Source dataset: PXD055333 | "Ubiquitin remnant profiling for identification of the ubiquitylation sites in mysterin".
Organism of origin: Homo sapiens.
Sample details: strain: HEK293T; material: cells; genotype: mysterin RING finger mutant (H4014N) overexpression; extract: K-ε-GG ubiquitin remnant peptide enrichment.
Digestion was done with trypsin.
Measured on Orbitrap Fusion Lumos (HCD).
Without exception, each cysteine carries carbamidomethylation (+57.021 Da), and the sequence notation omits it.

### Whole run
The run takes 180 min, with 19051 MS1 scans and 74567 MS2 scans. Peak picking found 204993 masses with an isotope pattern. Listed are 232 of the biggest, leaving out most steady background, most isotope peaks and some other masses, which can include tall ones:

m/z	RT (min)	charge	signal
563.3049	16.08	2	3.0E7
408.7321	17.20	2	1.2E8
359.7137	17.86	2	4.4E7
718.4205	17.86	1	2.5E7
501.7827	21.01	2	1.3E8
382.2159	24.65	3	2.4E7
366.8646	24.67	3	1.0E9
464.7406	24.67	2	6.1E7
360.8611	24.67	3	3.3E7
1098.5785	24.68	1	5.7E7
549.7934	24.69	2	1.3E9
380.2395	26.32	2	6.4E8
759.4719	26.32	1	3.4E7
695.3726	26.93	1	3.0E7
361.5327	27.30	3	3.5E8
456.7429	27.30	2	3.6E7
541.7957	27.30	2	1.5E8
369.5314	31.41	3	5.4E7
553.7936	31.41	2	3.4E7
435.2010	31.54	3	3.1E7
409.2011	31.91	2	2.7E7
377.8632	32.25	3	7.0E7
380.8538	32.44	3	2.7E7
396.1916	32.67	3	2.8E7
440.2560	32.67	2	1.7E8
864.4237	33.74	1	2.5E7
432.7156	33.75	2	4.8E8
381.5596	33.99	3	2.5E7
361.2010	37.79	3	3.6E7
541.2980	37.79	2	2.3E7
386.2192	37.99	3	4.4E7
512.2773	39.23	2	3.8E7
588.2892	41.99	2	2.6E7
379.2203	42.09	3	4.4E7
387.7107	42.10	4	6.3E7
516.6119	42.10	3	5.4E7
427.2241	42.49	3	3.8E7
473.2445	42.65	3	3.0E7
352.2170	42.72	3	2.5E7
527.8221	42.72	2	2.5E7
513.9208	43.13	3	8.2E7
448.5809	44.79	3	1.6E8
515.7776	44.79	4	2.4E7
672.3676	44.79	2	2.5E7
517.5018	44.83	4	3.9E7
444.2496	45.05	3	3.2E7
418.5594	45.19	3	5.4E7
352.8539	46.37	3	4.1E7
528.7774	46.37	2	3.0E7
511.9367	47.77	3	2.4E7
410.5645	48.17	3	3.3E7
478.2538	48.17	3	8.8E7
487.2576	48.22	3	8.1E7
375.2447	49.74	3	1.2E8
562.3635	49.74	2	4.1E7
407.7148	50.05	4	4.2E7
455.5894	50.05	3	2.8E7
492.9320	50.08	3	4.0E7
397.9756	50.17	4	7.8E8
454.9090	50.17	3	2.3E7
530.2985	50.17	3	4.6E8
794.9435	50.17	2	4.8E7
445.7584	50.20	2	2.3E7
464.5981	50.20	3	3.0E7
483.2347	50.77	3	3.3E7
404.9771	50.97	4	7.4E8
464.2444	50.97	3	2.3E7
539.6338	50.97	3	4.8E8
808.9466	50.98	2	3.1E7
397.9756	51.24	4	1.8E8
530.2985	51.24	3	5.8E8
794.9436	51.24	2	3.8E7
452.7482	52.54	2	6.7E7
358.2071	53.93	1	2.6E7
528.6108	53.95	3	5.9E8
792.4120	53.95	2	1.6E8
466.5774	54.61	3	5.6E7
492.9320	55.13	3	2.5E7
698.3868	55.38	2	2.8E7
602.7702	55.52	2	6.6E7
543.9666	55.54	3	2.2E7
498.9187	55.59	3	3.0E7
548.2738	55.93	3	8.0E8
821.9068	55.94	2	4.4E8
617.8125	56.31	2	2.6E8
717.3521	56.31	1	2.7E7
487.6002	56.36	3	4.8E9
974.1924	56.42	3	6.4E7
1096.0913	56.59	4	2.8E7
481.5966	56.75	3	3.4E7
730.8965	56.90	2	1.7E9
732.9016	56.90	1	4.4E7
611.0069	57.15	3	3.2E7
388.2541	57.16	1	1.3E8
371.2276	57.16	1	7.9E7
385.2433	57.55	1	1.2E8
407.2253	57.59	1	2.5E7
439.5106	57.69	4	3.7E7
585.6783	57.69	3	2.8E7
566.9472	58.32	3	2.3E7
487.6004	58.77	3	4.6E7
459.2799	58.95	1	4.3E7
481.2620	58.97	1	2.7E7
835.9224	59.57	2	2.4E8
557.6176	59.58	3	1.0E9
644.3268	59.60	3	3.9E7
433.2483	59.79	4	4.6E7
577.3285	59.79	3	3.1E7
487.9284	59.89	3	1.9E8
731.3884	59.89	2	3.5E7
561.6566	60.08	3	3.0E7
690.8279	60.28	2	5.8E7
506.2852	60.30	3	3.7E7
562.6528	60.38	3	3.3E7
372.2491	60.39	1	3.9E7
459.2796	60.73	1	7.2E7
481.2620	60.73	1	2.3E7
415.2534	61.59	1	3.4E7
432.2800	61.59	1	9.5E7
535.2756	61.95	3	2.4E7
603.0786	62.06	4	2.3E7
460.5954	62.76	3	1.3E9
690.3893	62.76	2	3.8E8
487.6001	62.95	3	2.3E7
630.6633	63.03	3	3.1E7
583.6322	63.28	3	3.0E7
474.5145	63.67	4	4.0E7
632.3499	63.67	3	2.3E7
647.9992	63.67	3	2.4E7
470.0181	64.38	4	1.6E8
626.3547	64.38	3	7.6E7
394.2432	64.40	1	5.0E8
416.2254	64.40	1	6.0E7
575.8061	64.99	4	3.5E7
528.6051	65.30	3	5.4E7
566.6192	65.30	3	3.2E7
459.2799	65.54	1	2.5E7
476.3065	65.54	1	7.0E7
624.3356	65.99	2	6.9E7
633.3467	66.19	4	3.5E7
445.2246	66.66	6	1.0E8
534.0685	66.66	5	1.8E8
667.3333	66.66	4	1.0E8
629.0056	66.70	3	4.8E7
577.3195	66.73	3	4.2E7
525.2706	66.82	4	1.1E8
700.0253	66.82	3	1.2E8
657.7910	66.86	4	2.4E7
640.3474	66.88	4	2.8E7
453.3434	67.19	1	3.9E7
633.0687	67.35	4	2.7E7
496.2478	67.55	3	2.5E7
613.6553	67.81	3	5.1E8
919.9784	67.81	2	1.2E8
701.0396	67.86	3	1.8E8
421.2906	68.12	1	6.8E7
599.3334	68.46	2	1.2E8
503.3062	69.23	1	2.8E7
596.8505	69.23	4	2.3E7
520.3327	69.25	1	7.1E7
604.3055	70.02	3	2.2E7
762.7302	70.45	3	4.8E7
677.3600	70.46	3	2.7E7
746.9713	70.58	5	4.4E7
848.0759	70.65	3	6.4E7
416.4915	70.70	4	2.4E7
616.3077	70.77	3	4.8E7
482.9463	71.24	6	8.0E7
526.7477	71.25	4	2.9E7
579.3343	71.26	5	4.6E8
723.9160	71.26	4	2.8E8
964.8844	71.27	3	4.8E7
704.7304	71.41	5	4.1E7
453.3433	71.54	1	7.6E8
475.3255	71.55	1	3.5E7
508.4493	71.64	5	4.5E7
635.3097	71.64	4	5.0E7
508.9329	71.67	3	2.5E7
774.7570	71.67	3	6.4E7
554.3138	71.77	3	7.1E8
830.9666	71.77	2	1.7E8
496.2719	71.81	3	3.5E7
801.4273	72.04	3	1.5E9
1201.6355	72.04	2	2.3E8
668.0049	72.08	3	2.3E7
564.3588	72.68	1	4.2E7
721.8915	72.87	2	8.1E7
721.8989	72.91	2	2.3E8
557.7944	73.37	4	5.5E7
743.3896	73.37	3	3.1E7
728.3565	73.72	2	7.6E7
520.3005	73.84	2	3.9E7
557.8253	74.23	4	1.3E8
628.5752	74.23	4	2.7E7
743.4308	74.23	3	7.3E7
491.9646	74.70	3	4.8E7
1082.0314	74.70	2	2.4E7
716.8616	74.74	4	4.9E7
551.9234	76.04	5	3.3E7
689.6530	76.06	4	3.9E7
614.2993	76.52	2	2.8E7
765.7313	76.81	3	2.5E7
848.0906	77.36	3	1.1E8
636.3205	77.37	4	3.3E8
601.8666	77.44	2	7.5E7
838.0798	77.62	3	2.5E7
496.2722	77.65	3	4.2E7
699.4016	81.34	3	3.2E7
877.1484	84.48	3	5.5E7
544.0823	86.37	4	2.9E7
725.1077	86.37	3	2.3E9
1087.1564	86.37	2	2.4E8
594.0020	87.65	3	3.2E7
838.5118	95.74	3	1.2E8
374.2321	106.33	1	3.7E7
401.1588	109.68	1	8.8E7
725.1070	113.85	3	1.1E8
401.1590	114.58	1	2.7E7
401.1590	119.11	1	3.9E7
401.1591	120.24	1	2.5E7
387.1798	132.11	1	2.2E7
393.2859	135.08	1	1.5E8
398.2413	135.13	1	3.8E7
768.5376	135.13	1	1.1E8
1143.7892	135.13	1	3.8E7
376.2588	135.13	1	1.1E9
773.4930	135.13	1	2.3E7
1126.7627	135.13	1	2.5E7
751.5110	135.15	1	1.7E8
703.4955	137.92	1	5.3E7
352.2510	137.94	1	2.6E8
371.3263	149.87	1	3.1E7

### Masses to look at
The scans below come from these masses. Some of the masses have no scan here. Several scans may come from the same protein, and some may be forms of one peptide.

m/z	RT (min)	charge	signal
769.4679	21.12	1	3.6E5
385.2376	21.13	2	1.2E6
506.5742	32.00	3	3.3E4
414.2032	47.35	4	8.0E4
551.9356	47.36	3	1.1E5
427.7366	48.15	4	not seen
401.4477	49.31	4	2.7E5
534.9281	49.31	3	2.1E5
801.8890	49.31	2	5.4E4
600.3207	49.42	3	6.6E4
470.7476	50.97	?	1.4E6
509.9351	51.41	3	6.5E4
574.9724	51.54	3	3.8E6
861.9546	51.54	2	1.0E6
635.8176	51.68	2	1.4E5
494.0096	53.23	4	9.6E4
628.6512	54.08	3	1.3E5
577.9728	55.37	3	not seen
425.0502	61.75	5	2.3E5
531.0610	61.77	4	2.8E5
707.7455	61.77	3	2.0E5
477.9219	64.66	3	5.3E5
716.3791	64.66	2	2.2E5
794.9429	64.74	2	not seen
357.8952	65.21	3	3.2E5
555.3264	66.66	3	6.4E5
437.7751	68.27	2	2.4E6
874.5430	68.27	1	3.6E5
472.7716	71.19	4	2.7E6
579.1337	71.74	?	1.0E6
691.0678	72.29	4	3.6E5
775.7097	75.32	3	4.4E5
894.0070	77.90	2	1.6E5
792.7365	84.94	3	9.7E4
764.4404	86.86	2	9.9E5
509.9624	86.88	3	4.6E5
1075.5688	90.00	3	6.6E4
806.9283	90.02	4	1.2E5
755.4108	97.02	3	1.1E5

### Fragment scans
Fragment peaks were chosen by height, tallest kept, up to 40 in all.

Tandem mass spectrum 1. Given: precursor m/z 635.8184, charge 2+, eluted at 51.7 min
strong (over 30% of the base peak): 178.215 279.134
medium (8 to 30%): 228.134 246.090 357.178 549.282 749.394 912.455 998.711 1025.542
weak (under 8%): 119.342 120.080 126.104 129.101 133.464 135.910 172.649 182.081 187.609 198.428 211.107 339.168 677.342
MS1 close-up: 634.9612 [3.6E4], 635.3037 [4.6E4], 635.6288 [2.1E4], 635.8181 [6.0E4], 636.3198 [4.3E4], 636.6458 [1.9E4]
Proposed sequence: MNLYSLCK[GG]K
Chance of being right: 0.95
Interpreted peaks: 129.101: y1-H2O; 246.090: b2; 549.282: y3; 749.394: y5; 912.455: y6; 1025.542: y7

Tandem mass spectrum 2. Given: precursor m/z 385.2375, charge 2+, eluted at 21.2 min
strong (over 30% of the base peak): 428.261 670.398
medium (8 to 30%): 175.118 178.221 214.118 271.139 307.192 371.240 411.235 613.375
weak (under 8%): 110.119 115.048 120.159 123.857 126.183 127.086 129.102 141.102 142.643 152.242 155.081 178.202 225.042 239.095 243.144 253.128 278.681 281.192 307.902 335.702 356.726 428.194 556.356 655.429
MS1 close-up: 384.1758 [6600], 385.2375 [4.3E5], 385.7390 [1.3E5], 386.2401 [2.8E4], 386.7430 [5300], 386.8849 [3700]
Proposed sequence: NVKGPVR
Chance of being right: 0.99
Interpreted peaks: 127.086: internal GP-CO; 155.081: internal GP; 175.118: y1; 214.118: b2; 278.681: y5^2; 371.240: y3; 411.235: y4-NH3; 428.261: y4; 556.356: y5; 655.429: y6

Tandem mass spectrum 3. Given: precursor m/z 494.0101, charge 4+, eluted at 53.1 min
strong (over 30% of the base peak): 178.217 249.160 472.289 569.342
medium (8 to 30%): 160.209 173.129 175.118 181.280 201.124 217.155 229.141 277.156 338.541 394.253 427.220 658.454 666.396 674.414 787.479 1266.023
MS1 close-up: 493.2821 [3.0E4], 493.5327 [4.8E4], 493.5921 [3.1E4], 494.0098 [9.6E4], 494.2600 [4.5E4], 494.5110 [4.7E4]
Proposed sequence: YLEKEEK[GG]CLPPPSIR
Chance of being right: 0.50
Other candidates: YLEK[GG]EEKCLPPPSIR (prob. 0.40)
The fragments leave the site open.
Interpreted peaks (top candidate): 175.118: y1; 249.160: a2; 277.156: b2; 472.289: y4; 569.342: y5; 666.396: y6

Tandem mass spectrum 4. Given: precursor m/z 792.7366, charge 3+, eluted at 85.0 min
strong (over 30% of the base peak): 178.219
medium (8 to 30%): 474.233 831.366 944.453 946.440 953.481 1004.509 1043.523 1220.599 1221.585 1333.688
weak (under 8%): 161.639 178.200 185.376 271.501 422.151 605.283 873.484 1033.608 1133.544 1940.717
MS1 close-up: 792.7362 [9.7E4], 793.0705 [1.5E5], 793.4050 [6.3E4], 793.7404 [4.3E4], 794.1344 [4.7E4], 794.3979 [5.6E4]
Proposed sequence: MPGGYVPEIVISEMDIK[GG]QQK
Chance of being right: 0.90
Interpreted peaks: 474.233: internal PGGYV; 605.283: b6; 831.366: b8; 873.484: y6; 944.453: b9; 1004.509: y7; 1043.523: b10; 1133.544: y8; 1220.599: y9; 1333.688: y10

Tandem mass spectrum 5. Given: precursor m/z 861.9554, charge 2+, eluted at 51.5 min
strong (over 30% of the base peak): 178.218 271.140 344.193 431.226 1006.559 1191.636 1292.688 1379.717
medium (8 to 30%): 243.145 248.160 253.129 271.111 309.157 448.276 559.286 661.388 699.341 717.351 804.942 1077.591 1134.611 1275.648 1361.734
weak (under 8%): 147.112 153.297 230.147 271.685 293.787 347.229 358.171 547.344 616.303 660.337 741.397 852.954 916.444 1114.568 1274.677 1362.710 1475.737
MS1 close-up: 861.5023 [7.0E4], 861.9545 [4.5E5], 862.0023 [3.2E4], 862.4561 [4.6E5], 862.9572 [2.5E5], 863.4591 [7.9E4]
Proposed sequence: TK[GG]STGGAPTFNVTVTK
Chance of being right: 0.99
Interpreted peaks: 147.112: y1; 230.147: y2-H2O; 248.160: y2; 344.193: b2; 347.229: y3; 431.226: b3; 448.276: y4; 547.344: y5; 559.286: internal PTFNV; 660.337: internal PTFNVT; 661.388: y6; 699.341: b7-H2O; 717.351: b7; 852.954: precursor-H2O^2; 1006.559: y9; 1077.591: y10; 1134.611: y11; 1191.636: y12; 1274.677: y13-H2O; 1275.648: b12; 1292.688: y13; 1379.717: y14; 1475.737: b14

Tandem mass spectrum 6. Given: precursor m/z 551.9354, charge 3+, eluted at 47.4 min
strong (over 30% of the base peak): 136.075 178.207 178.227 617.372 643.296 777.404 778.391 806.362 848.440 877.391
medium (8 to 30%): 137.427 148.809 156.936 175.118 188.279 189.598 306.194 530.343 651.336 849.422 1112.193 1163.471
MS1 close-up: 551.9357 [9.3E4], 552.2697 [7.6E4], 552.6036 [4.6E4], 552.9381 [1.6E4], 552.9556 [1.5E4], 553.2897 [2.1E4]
Proposed sequence: RNEWGYACSLK[GG]R
Chance of being right: 0.99
Interpreted peaks: 136.075: immonium Y; 175.118: y1; 530.343: y3; 617.372: y4; 643.296: b5; 777.404: y5; 806.362: b6; 848.440: y6; 877.391: b7

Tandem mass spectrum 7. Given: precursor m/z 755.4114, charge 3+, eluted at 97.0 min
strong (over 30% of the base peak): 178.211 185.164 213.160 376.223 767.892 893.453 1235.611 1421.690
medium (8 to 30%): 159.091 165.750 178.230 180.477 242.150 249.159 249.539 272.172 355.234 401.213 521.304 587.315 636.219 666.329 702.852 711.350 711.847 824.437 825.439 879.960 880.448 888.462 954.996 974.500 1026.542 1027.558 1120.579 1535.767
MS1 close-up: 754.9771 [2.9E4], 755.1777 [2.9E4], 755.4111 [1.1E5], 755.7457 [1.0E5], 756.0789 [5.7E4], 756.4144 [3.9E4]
Proposed sequence: LVYIQLLWDNINLHQEPR
Chance of being right: 0.99
Interpreted peaks: 159.091: immonium W; 185.164: a2; 213.160: b2; 242.150: internal IQ; 272.172: y2; 355.234: internal IQL; 376.223: b3; 401.213: y3; 666.329: y5; 711.350: y11^2; 711.847: y11^2 iso1; 767.892: y12^2; 824.437: y13^2; 879.960: y14-NH3^2; 888.462: y14^2; 893.453: y7; 1026.542: y16^2; 1120.579: y9; 1235.611: y10; 1421.690: y11

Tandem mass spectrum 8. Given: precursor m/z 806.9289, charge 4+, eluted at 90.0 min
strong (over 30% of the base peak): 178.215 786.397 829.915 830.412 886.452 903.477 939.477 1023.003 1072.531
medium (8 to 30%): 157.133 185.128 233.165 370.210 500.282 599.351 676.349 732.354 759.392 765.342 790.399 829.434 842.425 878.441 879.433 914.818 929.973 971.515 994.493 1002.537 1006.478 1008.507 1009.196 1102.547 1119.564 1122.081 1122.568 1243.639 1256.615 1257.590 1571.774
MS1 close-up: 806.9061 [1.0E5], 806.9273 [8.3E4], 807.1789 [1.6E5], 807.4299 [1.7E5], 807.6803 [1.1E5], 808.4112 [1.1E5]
Proposed sequence: ALQGISGLK[GG]VVGESLSPAFHLQLEESTGSR
Chance of being right: 0.99
Interpreted peaks: 157.133: a2; 185.128: b2; 370.210: b4; 500.282: internal SGLK[GG]; 765.342: y7; 786.397: y14^2; 829.915: y15^2; 830.412: y15^2 iso1; 886.452: y16^2; 914.818: y25^3; 929.973: y17^2; 971.515: y27^3; 994.493: y18^2; 1006.478: y9; 1023.003: y19^2; 1072.531: y20^2; 1102.547: y10-NH3; 1119.564: y10; 1122.081: y21^2; 1256.615: y11; 1571.774: y14

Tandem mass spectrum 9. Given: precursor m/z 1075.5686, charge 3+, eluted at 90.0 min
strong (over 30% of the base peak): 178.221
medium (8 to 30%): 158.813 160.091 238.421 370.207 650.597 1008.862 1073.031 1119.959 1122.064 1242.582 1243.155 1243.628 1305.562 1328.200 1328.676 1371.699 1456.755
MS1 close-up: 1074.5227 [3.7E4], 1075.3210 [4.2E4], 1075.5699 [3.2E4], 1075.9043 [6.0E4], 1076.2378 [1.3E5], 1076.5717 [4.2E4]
Proposed sequence: ALQGISGLK[GG]VVGESLSPAFHLQLEESTGSR
Chance of being right: 0.60
Interpreted peaks: 160.091: y3^2; 370.207: b4; 1122.064: y21^2; 1243.155: y22^2; 1328.200: y24^2; 1371.699: y25^2; 1456.755: y27^2

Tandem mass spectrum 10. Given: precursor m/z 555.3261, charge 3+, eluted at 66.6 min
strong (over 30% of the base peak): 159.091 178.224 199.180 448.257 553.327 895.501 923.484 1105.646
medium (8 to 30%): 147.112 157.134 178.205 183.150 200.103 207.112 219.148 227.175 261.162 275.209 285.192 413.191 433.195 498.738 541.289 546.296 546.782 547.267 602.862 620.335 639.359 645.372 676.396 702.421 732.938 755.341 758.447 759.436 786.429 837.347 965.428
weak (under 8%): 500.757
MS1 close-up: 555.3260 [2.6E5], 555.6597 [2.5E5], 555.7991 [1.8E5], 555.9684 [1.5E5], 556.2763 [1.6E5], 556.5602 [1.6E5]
Proposed sequence: AGAIFVPIHLVK[GG]ER
Chance of being right: 0.99
Interpreted peaks: 200.103: b3; 448.257: y6^2; 546.296: y3; 553.327: y8^2; 602.862: y9^2; 645.372: y4; 676.396: y10^2; 732.938: y11^2; 758.447: y5; 895.501: y6; 1105.646: y8

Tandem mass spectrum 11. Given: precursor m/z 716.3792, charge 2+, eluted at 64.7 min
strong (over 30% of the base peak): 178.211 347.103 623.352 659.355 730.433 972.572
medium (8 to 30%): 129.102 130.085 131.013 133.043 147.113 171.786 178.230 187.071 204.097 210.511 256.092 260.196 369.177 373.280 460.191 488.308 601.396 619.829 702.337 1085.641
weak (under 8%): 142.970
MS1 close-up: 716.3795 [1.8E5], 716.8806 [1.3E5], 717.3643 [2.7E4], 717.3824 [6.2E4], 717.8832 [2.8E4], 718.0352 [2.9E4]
Proposed sequence: ADCIK[GG]EIDLLK
Chance of being right: 0.99
Interpreted peaks: 129.102: y1-H2O; 130.085: y1-NH3; 133.043: immonium C(cam); 147.113: y1; 187.071: b2; 260.196: y2; 347.103: b3; 373.280: y3; 460.191: b4; 488.308: y4; 601.396: y5; 623.352: y9^2; 702.337: b5; 730.433: y6; 972.572: y7; 1085.641: y8

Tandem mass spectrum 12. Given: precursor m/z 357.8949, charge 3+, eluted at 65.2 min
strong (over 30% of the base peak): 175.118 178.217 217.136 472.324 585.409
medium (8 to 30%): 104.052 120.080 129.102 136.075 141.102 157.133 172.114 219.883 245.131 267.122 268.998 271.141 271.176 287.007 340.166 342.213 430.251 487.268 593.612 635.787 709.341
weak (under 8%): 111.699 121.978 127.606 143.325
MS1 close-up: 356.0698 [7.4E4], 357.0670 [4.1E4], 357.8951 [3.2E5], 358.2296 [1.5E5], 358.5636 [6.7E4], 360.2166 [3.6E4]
Proposed sequence: MLK[GG]LLALR
Chance of being right: 0.98
Interpreted peaks: 104.052: immonium M; 175.118: y1; 217.136: a2; 245.131: b2; 271.176: y2-NH3; 342.213: y3-NH3; 472.324: y4; 487.268: b3; 585.409: y5

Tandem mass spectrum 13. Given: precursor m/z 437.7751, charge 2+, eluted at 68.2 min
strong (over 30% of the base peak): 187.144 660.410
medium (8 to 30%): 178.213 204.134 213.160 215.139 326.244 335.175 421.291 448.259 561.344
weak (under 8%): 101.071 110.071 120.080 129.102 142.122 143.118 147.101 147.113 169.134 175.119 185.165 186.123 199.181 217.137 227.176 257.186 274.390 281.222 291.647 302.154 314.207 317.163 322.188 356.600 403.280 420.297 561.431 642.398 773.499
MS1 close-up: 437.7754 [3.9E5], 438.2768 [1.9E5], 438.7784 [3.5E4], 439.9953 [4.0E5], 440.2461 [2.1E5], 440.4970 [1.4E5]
Proposed sequence: TLVLLMGK
Chance of being right: 0.99
Interpreted peaks: 129.102: y1-H2O; 147.113: y1; 185.165: internal LV-CO; 186.123: y2-H2O; 187.144: a2; 199.181: internal LL-CO; 204.134: y2; 213.160: internal LV; 215.139: b2; 227.176: internal LL; 302.154: internal LMG; 314.207: b3; 317.163: y3-H2O; 326.244: internal LVL; 335.175: y3; 448.259: y4; 561.344: y5; 660.410: y6; 773.499: y7

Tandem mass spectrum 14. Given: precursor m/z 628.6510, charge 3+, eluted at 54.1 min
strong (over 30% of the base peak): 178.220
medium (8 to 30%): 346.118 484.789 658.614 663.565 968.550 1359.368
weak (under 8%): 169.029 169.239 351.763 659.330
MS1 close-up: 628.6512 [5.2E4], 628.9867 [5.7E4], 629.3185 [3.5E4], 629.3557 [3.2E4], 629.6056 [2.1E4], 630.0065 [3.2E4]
Proposed sequence: CNAVINEDPNNK[GG]LIR
Chance of being right: 0.60
Interpreted peaks: 346.118: b3; 484.789: y7^2; 968.550: y7

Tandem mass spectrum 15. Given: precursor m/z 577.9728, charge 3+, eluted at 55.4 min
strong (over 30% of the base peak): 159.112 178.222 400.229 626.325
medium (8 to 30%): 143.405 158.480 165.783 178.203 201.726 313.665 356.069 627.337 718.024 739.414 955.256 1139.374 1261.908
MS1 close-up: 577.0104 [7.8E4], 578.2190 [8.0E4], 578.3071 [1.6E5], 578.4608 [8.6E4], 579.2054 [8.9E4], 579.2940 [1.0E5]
Proposed sequence: SVSSK[GG]VYQLPEPGAR
Chance of being right: 0.60
Interpreted peaks: 159.112: a2; 313.665: y6^2; 400.229: y4; 626.325: y6; 739.414: y7

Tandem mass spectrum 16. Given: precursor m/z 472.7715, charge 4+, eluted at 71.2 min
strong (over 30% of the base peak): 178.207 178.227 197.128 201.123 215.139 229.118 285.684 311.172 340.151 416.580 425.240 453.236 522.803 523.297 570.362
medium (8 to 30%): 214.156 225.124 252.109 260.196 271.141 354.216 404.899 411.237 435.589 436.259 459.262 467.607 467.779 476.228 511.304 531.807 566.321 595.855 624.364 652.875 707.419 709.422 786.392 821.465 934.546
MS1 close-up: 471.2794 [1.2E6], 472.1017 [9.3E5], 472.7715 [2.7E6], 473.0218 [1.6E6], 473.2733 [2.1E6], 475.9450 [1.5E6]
Proposed sequence: EIDLLK[GG]QLNHPNVIK
Chance of being right: 0.99
Interpreted peaks: 201.123: internal ID-CO; 215.139: a2; 225.124: b2-H2O; 229.118: internal ID; 252.109: internal NH; 260.196: y2; 285.684: y5^2; 311.172: internal PNV; 340.151: b3-H2O; 354.216: y6^2; 411.237: y7^2; 435.589: y10^3; 453.236: b4-H2O; 459.262: y8-NH3^2; 467.779: y8^2; 523.297: y9-NH3^2; 531.807: y9^2; 566.321: b5-H2O; 570.362: y5; 652.875: y10^2; 707.419: y6; 709.422: y11^2; 821.465: y7; 934.546: y8

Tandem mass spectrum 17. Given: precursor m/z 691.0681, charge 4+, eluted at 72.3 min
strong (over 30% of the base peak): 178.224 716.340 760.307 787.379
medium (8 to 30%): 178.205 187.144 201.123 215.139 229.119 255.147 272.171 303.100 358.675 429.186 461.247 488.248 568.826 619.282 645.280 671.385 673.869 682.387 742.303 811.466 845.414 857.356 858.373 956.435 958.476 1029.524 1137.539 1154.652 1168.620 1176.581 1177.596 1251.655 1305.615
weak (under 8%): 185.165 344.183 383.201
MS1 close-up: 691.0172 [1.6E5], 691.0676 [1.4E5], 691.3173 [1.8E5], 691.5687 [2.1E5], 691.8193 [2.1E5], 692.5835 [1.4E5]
Proposed sequence: ALHCYDPVADQWEFK[GG]APMSEPR
Chance of being right: 0.99
Interpreted peaks: 255.147: y2-NH3; 272.171: y2; 358.675: y6^2; 383.201: y3-H2O; 429.186: b7^2; 461.247: internal FK[GG]A; 488.248: y4; 619.282: y5; 645.280: b5; 716.340: y6; 742.303: b6-H2O; 760.307: b6; 787.379: y7; 857.356: b7; 858.373: b14-NH3^2; 956.435: b8; 1029.524: y8; 1176.581: y9; 1305.615: y10

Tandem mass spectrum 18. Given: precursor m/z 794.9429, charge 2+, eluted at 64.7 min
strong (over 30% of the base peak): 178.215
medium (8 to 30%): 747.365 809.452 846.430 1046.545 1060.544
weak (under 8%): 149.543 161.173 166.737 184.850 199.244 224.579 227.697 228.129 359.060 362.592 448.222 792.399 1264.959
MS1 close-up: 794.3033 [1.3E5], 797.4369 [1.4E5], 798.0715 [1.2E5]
Proposed sequence: VSK[GG]ISLVDLAGSER as its M+1 isotope
Chance of being right: 0.80
Interpreted peaks: 448.222: y4; 747.365: y7; 846.430: y8; 1046.545: y10

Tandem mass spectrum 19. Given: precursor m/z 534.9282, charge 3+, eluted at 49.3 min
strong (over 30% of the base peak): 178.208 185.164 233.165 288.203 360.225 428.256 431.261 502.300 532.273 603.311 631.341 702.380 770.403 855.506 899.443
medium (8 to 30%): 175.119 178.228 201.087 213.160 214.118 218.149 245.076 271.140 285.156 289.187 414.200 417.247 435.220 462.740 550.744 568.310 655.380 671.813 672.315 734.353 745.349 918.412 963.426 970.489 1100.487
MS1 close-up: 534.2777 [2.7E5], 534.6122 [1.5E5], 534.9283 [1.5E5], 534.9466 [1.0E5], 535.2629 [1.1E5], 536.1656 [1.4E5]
Proposed sequence: LFK[GG]HNDMADLER
Chance of being right: 0.99
Interpreted peaks: 175.119: y1; 233.165: a2; 417.247: y3; 435.220: b6^2; 532.273: y4; 550.744: y9^2; 603.311: y5; 671.813: y10^2; 672.315: y10^2 iso1; 734.353: y6; 745.349: y11^2; 963.426: y8; 1100.487: y9

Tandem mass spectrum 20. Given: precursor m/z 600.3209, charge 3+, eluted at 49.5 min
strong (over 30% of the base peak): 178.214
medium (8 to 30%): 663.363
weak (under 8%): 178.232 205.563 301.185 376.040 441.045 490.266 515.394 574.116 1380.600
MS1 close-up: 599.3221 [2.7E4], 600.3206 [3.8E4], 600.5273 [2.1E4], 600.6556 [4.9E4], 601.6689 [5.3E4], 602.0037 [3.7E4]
Proposed sequence: VLTCPGQAK[GG]SIASAPGK
Chance of being right: 0.55
Other candidates: VLTCPGQAKSIASAPGK[GG] (prob. 0.05)
The fragments leave the site open.
Interpreted peaks (top candidate): 301.185: y3; 663.363: y13^2

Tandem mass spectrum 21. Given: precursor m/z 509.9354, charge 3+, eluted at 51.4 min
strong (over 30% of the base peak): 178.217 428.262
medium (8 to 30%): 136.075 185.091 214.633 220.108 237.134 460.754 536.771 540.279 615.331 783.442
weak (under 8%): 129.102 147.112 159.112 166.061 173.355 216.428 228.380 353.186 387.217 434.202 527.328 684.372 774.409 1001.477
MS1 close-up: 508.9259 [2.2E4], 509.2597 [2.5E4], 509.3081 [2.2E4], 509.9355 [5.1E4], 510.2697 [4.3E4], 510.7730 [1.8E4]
Proposed sequence: SPNPSFEK[GG]VPVGR
Chance of being right: 0.90
Interpreted peaks: 185.091: b2; 214.633: y4^2; 428.262: y4; 527.328: y5; 615.331: y10^2; 1001.477: b8

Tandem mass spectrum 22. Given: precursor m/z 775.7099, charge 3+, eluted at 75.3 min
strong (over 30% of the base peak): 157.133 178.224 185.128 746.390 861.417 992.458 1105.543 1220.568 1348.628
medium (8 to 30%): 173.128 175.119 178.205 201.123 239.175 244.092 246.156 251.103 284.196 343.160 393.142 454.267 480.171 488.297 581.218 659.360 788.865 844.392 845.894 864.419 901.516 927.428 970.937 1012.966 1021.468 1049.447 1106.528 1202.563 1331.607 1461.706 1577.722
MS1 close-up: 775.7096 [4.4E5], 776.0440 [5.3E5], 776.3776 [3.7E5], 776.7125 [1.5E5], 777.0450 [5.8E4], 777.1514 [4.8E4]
Proposed sequence: LAVTSYNDIQDLMDSGNK[GG]AR
Chance of being right: 0.99
Interpreted peaks: 157.133: a2; 173.128: internal VT-CO; 175.119: y1; 185.128: b2; 201.123: internal VT; 244.092: internal QD; 246.156: y2; 251.103: internal SY; 284.196: b3; 343.160: internal NDI; 393.142: internal YND; 454.267: b5-H2O; 480.171: internal SYND; 488.297: y3; 659.360: y5; 746.390: y6; 788.865: y13^2; 844.392: y7-NH3; 845.894: y14^2; 861.417: y7; 864.419: b8; 927.428: y15^2; 970.937: y16^2; 992.458: y8; 1012.966: y17-NH3^2; 1021.468: y17^2; 1105.543: b10; 1106.528: y19^2; 1202.563: b11-H2O; 1220.568: b11; 1331.607: y11-NH3; 1348.628: y11; 1461.706: y12

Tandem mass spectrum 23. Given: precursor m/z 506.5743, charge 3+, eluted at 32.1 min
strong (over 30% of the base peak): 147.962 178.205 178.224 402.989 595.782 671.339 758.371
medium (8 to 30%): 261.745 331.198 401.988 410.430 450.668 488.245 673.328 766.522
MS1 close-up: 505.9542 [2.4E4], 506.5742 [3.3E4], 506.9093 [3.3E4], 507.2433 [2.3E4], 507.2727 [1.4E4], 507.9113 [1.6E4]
Proposed sequence: GTEETK[GG]SPENPSK
Chance of being right: 0.90
Interpreted peaks: 331.198: y3; 671.339: y6; 758.371: y7

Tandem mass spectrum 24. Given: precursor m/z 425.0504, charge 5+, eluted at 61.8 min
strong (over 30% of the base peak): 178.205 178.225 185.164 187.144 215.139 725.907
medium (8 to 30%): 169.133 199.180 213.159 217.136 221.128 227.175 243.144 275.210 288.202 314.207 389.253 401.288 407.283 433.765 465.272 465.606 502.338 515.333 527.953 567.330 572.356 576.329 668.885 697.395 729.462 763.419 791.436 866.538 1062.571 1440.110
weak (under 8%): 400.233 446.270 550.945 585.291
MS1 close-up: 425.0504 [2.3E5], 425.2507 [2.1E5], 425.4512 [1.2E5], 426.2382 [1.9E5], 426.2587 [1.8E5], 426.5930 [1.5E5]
Proposed sequence: TLVLLMGK[GG]EGVHGGLINKK
Chance of being right: 0.99
Interpreted peaks: 185.164: internal LV-CO; 187.144: a2; 199.180: internal LL-CO; 213.159: internal LV; 215.139: b2; 227.175: internal LL; 243.144: internal NK; 275.210: y2; 314.207: b3; 389.253: y3; 433.765: y8^2; 465.272: y12^3; 465.606: y12^3 iso1; 502.338: y4; 527.953: y14^3; 567.330: y11-H2O^2; 576.329: y11^2; 697.395: y12^2; 725.907: y13^2; 729.462: y7; 791.436: y14^2

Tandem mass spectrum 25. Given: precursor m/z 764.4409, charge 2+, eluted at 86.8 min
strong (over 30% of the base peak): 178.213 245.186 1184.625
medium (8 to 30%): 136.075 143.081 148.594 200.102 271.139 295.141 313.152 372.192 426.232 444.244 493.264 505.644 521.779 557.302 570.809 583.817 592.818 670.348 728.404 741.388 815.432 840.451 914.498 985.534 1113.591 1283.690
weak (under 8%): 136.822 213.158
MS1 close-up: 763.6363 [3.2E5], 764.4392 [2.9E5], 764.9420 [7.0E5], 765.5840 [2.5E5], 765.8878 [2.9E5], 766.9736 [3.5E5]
Proposed sequence: AASTIK[GG]EVAQAVLL
Chance of being right: 0.99
Interpreted peaks: 143.081: b2; 200.102: internal AQ; 213.158: internal VL; 245.186: y2; 271.139: internal AQA; 313.152: b4-H2O; 426.232: b5-H2O; 444.244: b5; 493.264: b9^2; 557.302: b10^2; 583.817: b11-H2O^2; 592.818: b11^2; 815.432: b7; 914.498: b8; 985.534: b9; 1113.591: b10; 1184.625: b11; 1283.690: b12

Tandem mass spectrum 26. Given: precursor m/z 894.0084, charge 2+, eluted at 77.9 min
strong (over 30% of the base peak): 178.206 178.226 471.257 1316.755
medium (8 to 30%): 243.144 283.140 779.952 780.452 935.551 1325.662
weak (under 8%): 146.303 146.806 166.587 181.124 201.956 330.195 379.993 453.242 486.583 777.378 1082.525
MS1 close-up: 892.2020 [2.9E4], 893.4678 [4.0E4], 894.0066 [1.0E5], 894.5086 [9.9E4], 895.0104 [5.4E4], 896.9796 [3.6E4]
Proposed sequence: DIK[GG]PANVFITATGVVK
Chance of being right: 0.60
Interpreted peaks: 283.140: internal PAN; 453.242: b3-H2O; 471.257: b3; 779.952: y14^2; 780.452: y14^2 iso1; 935.551: y9; 1316.755: y13

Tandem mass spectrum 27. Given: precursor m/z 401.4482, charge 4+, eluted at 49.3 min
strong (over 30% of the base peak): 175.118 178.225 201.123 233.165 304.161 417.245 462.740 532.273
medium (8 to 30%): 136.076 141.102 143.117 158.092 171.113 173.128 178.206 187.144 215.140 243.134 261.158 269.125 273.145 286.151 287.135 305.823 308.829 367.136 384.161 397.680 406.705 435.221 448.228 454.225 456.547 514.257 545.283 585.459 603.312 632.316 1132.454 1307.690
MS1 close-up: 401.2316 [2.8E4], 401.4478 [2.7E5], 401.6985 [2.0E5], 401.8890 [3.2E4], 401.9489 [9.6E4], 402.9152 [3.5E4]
Same neutral mass as scan 19, in a different charge state and at about the same time. The peaks in common include that scan's b6^2, y1, y3, y4 and y5.
Proposed sequence: LFK[GG]HNDMADLER
Chance of being right: 0.99
Interpreted peaks: 158.092: y1-NH3; 175.118: y1; 215.140: internal LE-CO; 233.165: a2; 243.134: internal LE; 261.158: b2; 286.151: y2-H2O; 287.135: y2-NH3; 304.161: y2; 367.136: internal HND; 417.245: y3; 435.221: b6^2; 514.257: y4-H2O; 532.273: y4; 603.312: y5

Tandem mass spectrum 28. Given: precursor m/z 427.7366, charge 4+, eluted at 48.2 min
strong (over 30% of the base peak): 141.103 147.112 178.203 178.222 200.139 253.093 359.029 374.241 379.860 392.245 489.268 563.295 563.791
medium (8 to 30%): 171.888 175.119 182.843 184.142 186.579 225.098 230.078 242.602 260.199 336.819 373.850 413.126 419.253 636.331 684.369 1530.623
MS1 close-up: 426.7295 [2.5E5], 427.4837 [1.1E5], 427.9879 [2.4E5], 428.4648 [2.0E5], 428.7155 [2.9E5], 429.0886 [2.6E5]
Proposed sequence: not identified

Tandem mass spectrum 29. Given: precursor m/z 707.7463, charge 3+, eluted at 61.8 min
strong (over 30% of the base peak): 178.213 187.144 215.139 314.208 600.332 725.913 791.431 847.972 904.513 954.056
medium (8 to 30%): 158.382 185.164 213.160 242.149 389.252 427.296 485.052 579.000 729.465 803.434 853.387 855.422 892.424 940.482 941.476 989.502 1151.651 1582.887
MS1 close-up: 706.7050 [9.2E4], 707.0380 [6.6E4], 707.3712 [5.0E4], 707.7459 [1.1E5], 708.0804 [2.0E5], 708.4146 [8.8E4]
Same neutral mass as scan 24, in a different charge state and at about the same time. The peaks in common include scan 24's b2, b3, y3, y7, y13^2 and y14^2.
Proposed sequence: TLVLLMGK[GG]EGVHGGLINKK
Chance of being right: 0.90
Interpreted peaks: 185.164: internal LV-CO; 187.144: a2; 213.160: internal LV; 215.139: b2; 314.208: b3; 389.252: y3; 427.296: b4; 725.913: y13^2; 729.465: y7; 791.431: y14^2; 847.972: y15^2; 904.513: y16^2; 954.056: y17^2; 1151.651: y11

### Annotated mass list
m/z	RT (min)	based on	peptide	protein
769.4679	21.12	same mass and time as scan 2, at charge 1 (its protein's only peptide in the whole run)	NVKGPVR	RPS28 (rests on one peptide)
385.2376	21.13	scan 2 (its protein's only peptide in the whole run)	NVKGPVR	RPS28 (rests on one peptide)
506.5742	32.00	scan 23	GTEETK[GG]SPENPSK	ALG13
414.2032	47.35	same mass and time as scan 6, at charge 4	RNEWGYACSLK[GG]R	KLHL26
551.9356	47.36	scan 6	RNEWGYACSLK[GG]R	KLHL26
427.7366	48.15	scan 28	unassigned	-
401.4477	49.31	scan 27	LFK[GG]HNDMADLER	SPTLC1
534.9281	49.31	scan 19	LFK[GG]HNDMADLER	SPTLC1
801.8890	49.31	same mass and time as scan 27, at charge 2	LFK[GG]HNDMADLER	SPTLC1
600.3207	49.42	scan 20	VLTCPGQAK[GG]SIASAPGK (uncertain)	ALG13, if the peptide is right
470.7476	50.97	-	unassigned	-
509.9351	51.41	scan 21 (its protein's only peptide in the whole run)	SPNPSFEK[GG]VPVGR	DHX29 (rests on one peptide)
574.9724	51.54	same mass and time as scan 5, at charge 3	TK[GG]STGGAPTFNVTVTK	PFN1
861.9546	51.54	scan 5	TK[GG]STGGAPTFNVTVTK	PFN1
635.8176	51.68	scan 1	MNLYSLCK[GG]K	NEK7
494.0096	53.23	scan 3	YLEKEEK[GG]CLPPPSIR (site uncertain)	SPTLC1
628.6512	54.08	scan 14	CNAVINEDPNNK[GG]LIR (uncertain)	KIF1A, if the peptide is right
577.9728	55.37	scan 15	SVSSK[GG]VYQLPEPGAR (uncertain)	KLHL26, if the peptide is right
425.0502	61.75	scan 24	TLVLLMGK[GG]EGVHGGLINKK	PFN1
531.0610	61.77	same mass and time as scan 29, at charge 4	TLVLLMGK[GG]EGVHGGLINKK	PFN1
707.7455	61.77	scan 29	TLVLLMGK[GG]EGVHGGLINKK	PFN1
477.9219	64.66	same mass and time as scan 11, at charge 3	ADCIK[GG]EIDLLK	NEK7
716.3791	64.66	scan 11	ADCIK[GG]EIDLLK	NEK7
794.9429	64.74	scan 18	VSK[GG]ISLVDLAGSER as its M+1 isotope (uncertain)	KIF1A (or a close relative), if the peptide is right
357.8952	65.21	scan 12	MLK[GG]LLALR	C15orf39
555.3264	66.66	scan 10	AGAIFVPIHLVK[GG]ER	C15orf39
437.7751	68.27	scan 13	TLVLLMGK	PFN1
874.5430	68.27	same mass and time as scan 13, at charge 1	TLVLLMGK	PFN1
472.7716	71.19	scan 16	EIDLLK[GG]QLNHPNVIK	NEK7
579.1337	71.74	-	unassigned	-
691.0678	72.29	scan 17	ALHCYDPVADQWEFK[GG]APMSEPR	KLHL26
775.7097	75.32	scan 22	LAVTSYNDIQDLMDSGNK[GG]AR	KIF1A
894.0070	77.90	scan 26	DIK[GG]PANVFITATGVVK (uncertain)	NEK7 (or a close relative), if the peptide is right
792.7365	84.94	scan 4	MPGGYVPEIVISEMDIK[GG]QQK	ALG13
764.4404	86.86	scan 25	AASTIK[GG]EVAQAVLL	SPTLC1
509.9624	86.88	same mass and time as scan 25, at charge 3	AASTIK[GG]EVAQAVLL	SPTLC1
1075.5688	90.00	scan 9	ALQGISGLK[GG]VVGESLSPAFHLQLEESTGSR (uncertain)	SPTLC1, if the peptide is right
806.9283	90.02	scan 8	ALQGISGLK[GG]VVGESLSPAFHLQLEESTGSR	SPTLC1
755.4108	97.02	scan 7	LVYIQLLWDNINLHQEPR	DENND4C

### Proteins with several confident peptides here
- Scans 1, 11 and 16: 3 peptides of Serine/threonine-protein kinase Nek7 (NEK7, Q8TDX7). These scans cover residues 77-96 and 241-249 of its 302 residues. Scan 26 may belong here too.
- Scans 3, 8, 19, 25 and 27: 4 peptides of Serine palmitoyltransferase 1 (SPTLC1, O15269). These scans cover residues 208-219, 376-405, 431-445 and 460-473 of its 473 residues. Scan 9 may belong here too.
- Scans 4 and 23: 2 peptides of UDP-N-acetylglucosamine transferase subunit ALG13 (ALG13, Q9NP73). These scans cover residues 437-449 and 568-587 of its 1137 residues. Scan 20 may belong here too.
- Scans 5, 13, 24 and 29: 3 peptides of Profilin-1 (PFN1, P07737). These scans cover residues 90-105 and 109-127 of its 140 residues.
- Scans 6 and 17: 2 peptides of Kelch-like protein 26 (KLHL26, Q53HC5). These scans cover residues 437-448 and 477-498 of its 615 residues. Scan 15 may belong here too.
- Scans 10 and 12: 2 peptides of Uncharacterized protein C15orf39 (C15orf39, Q6ZRI6). These scans cover residues 839-852 and 896-903 of its 1047 residues.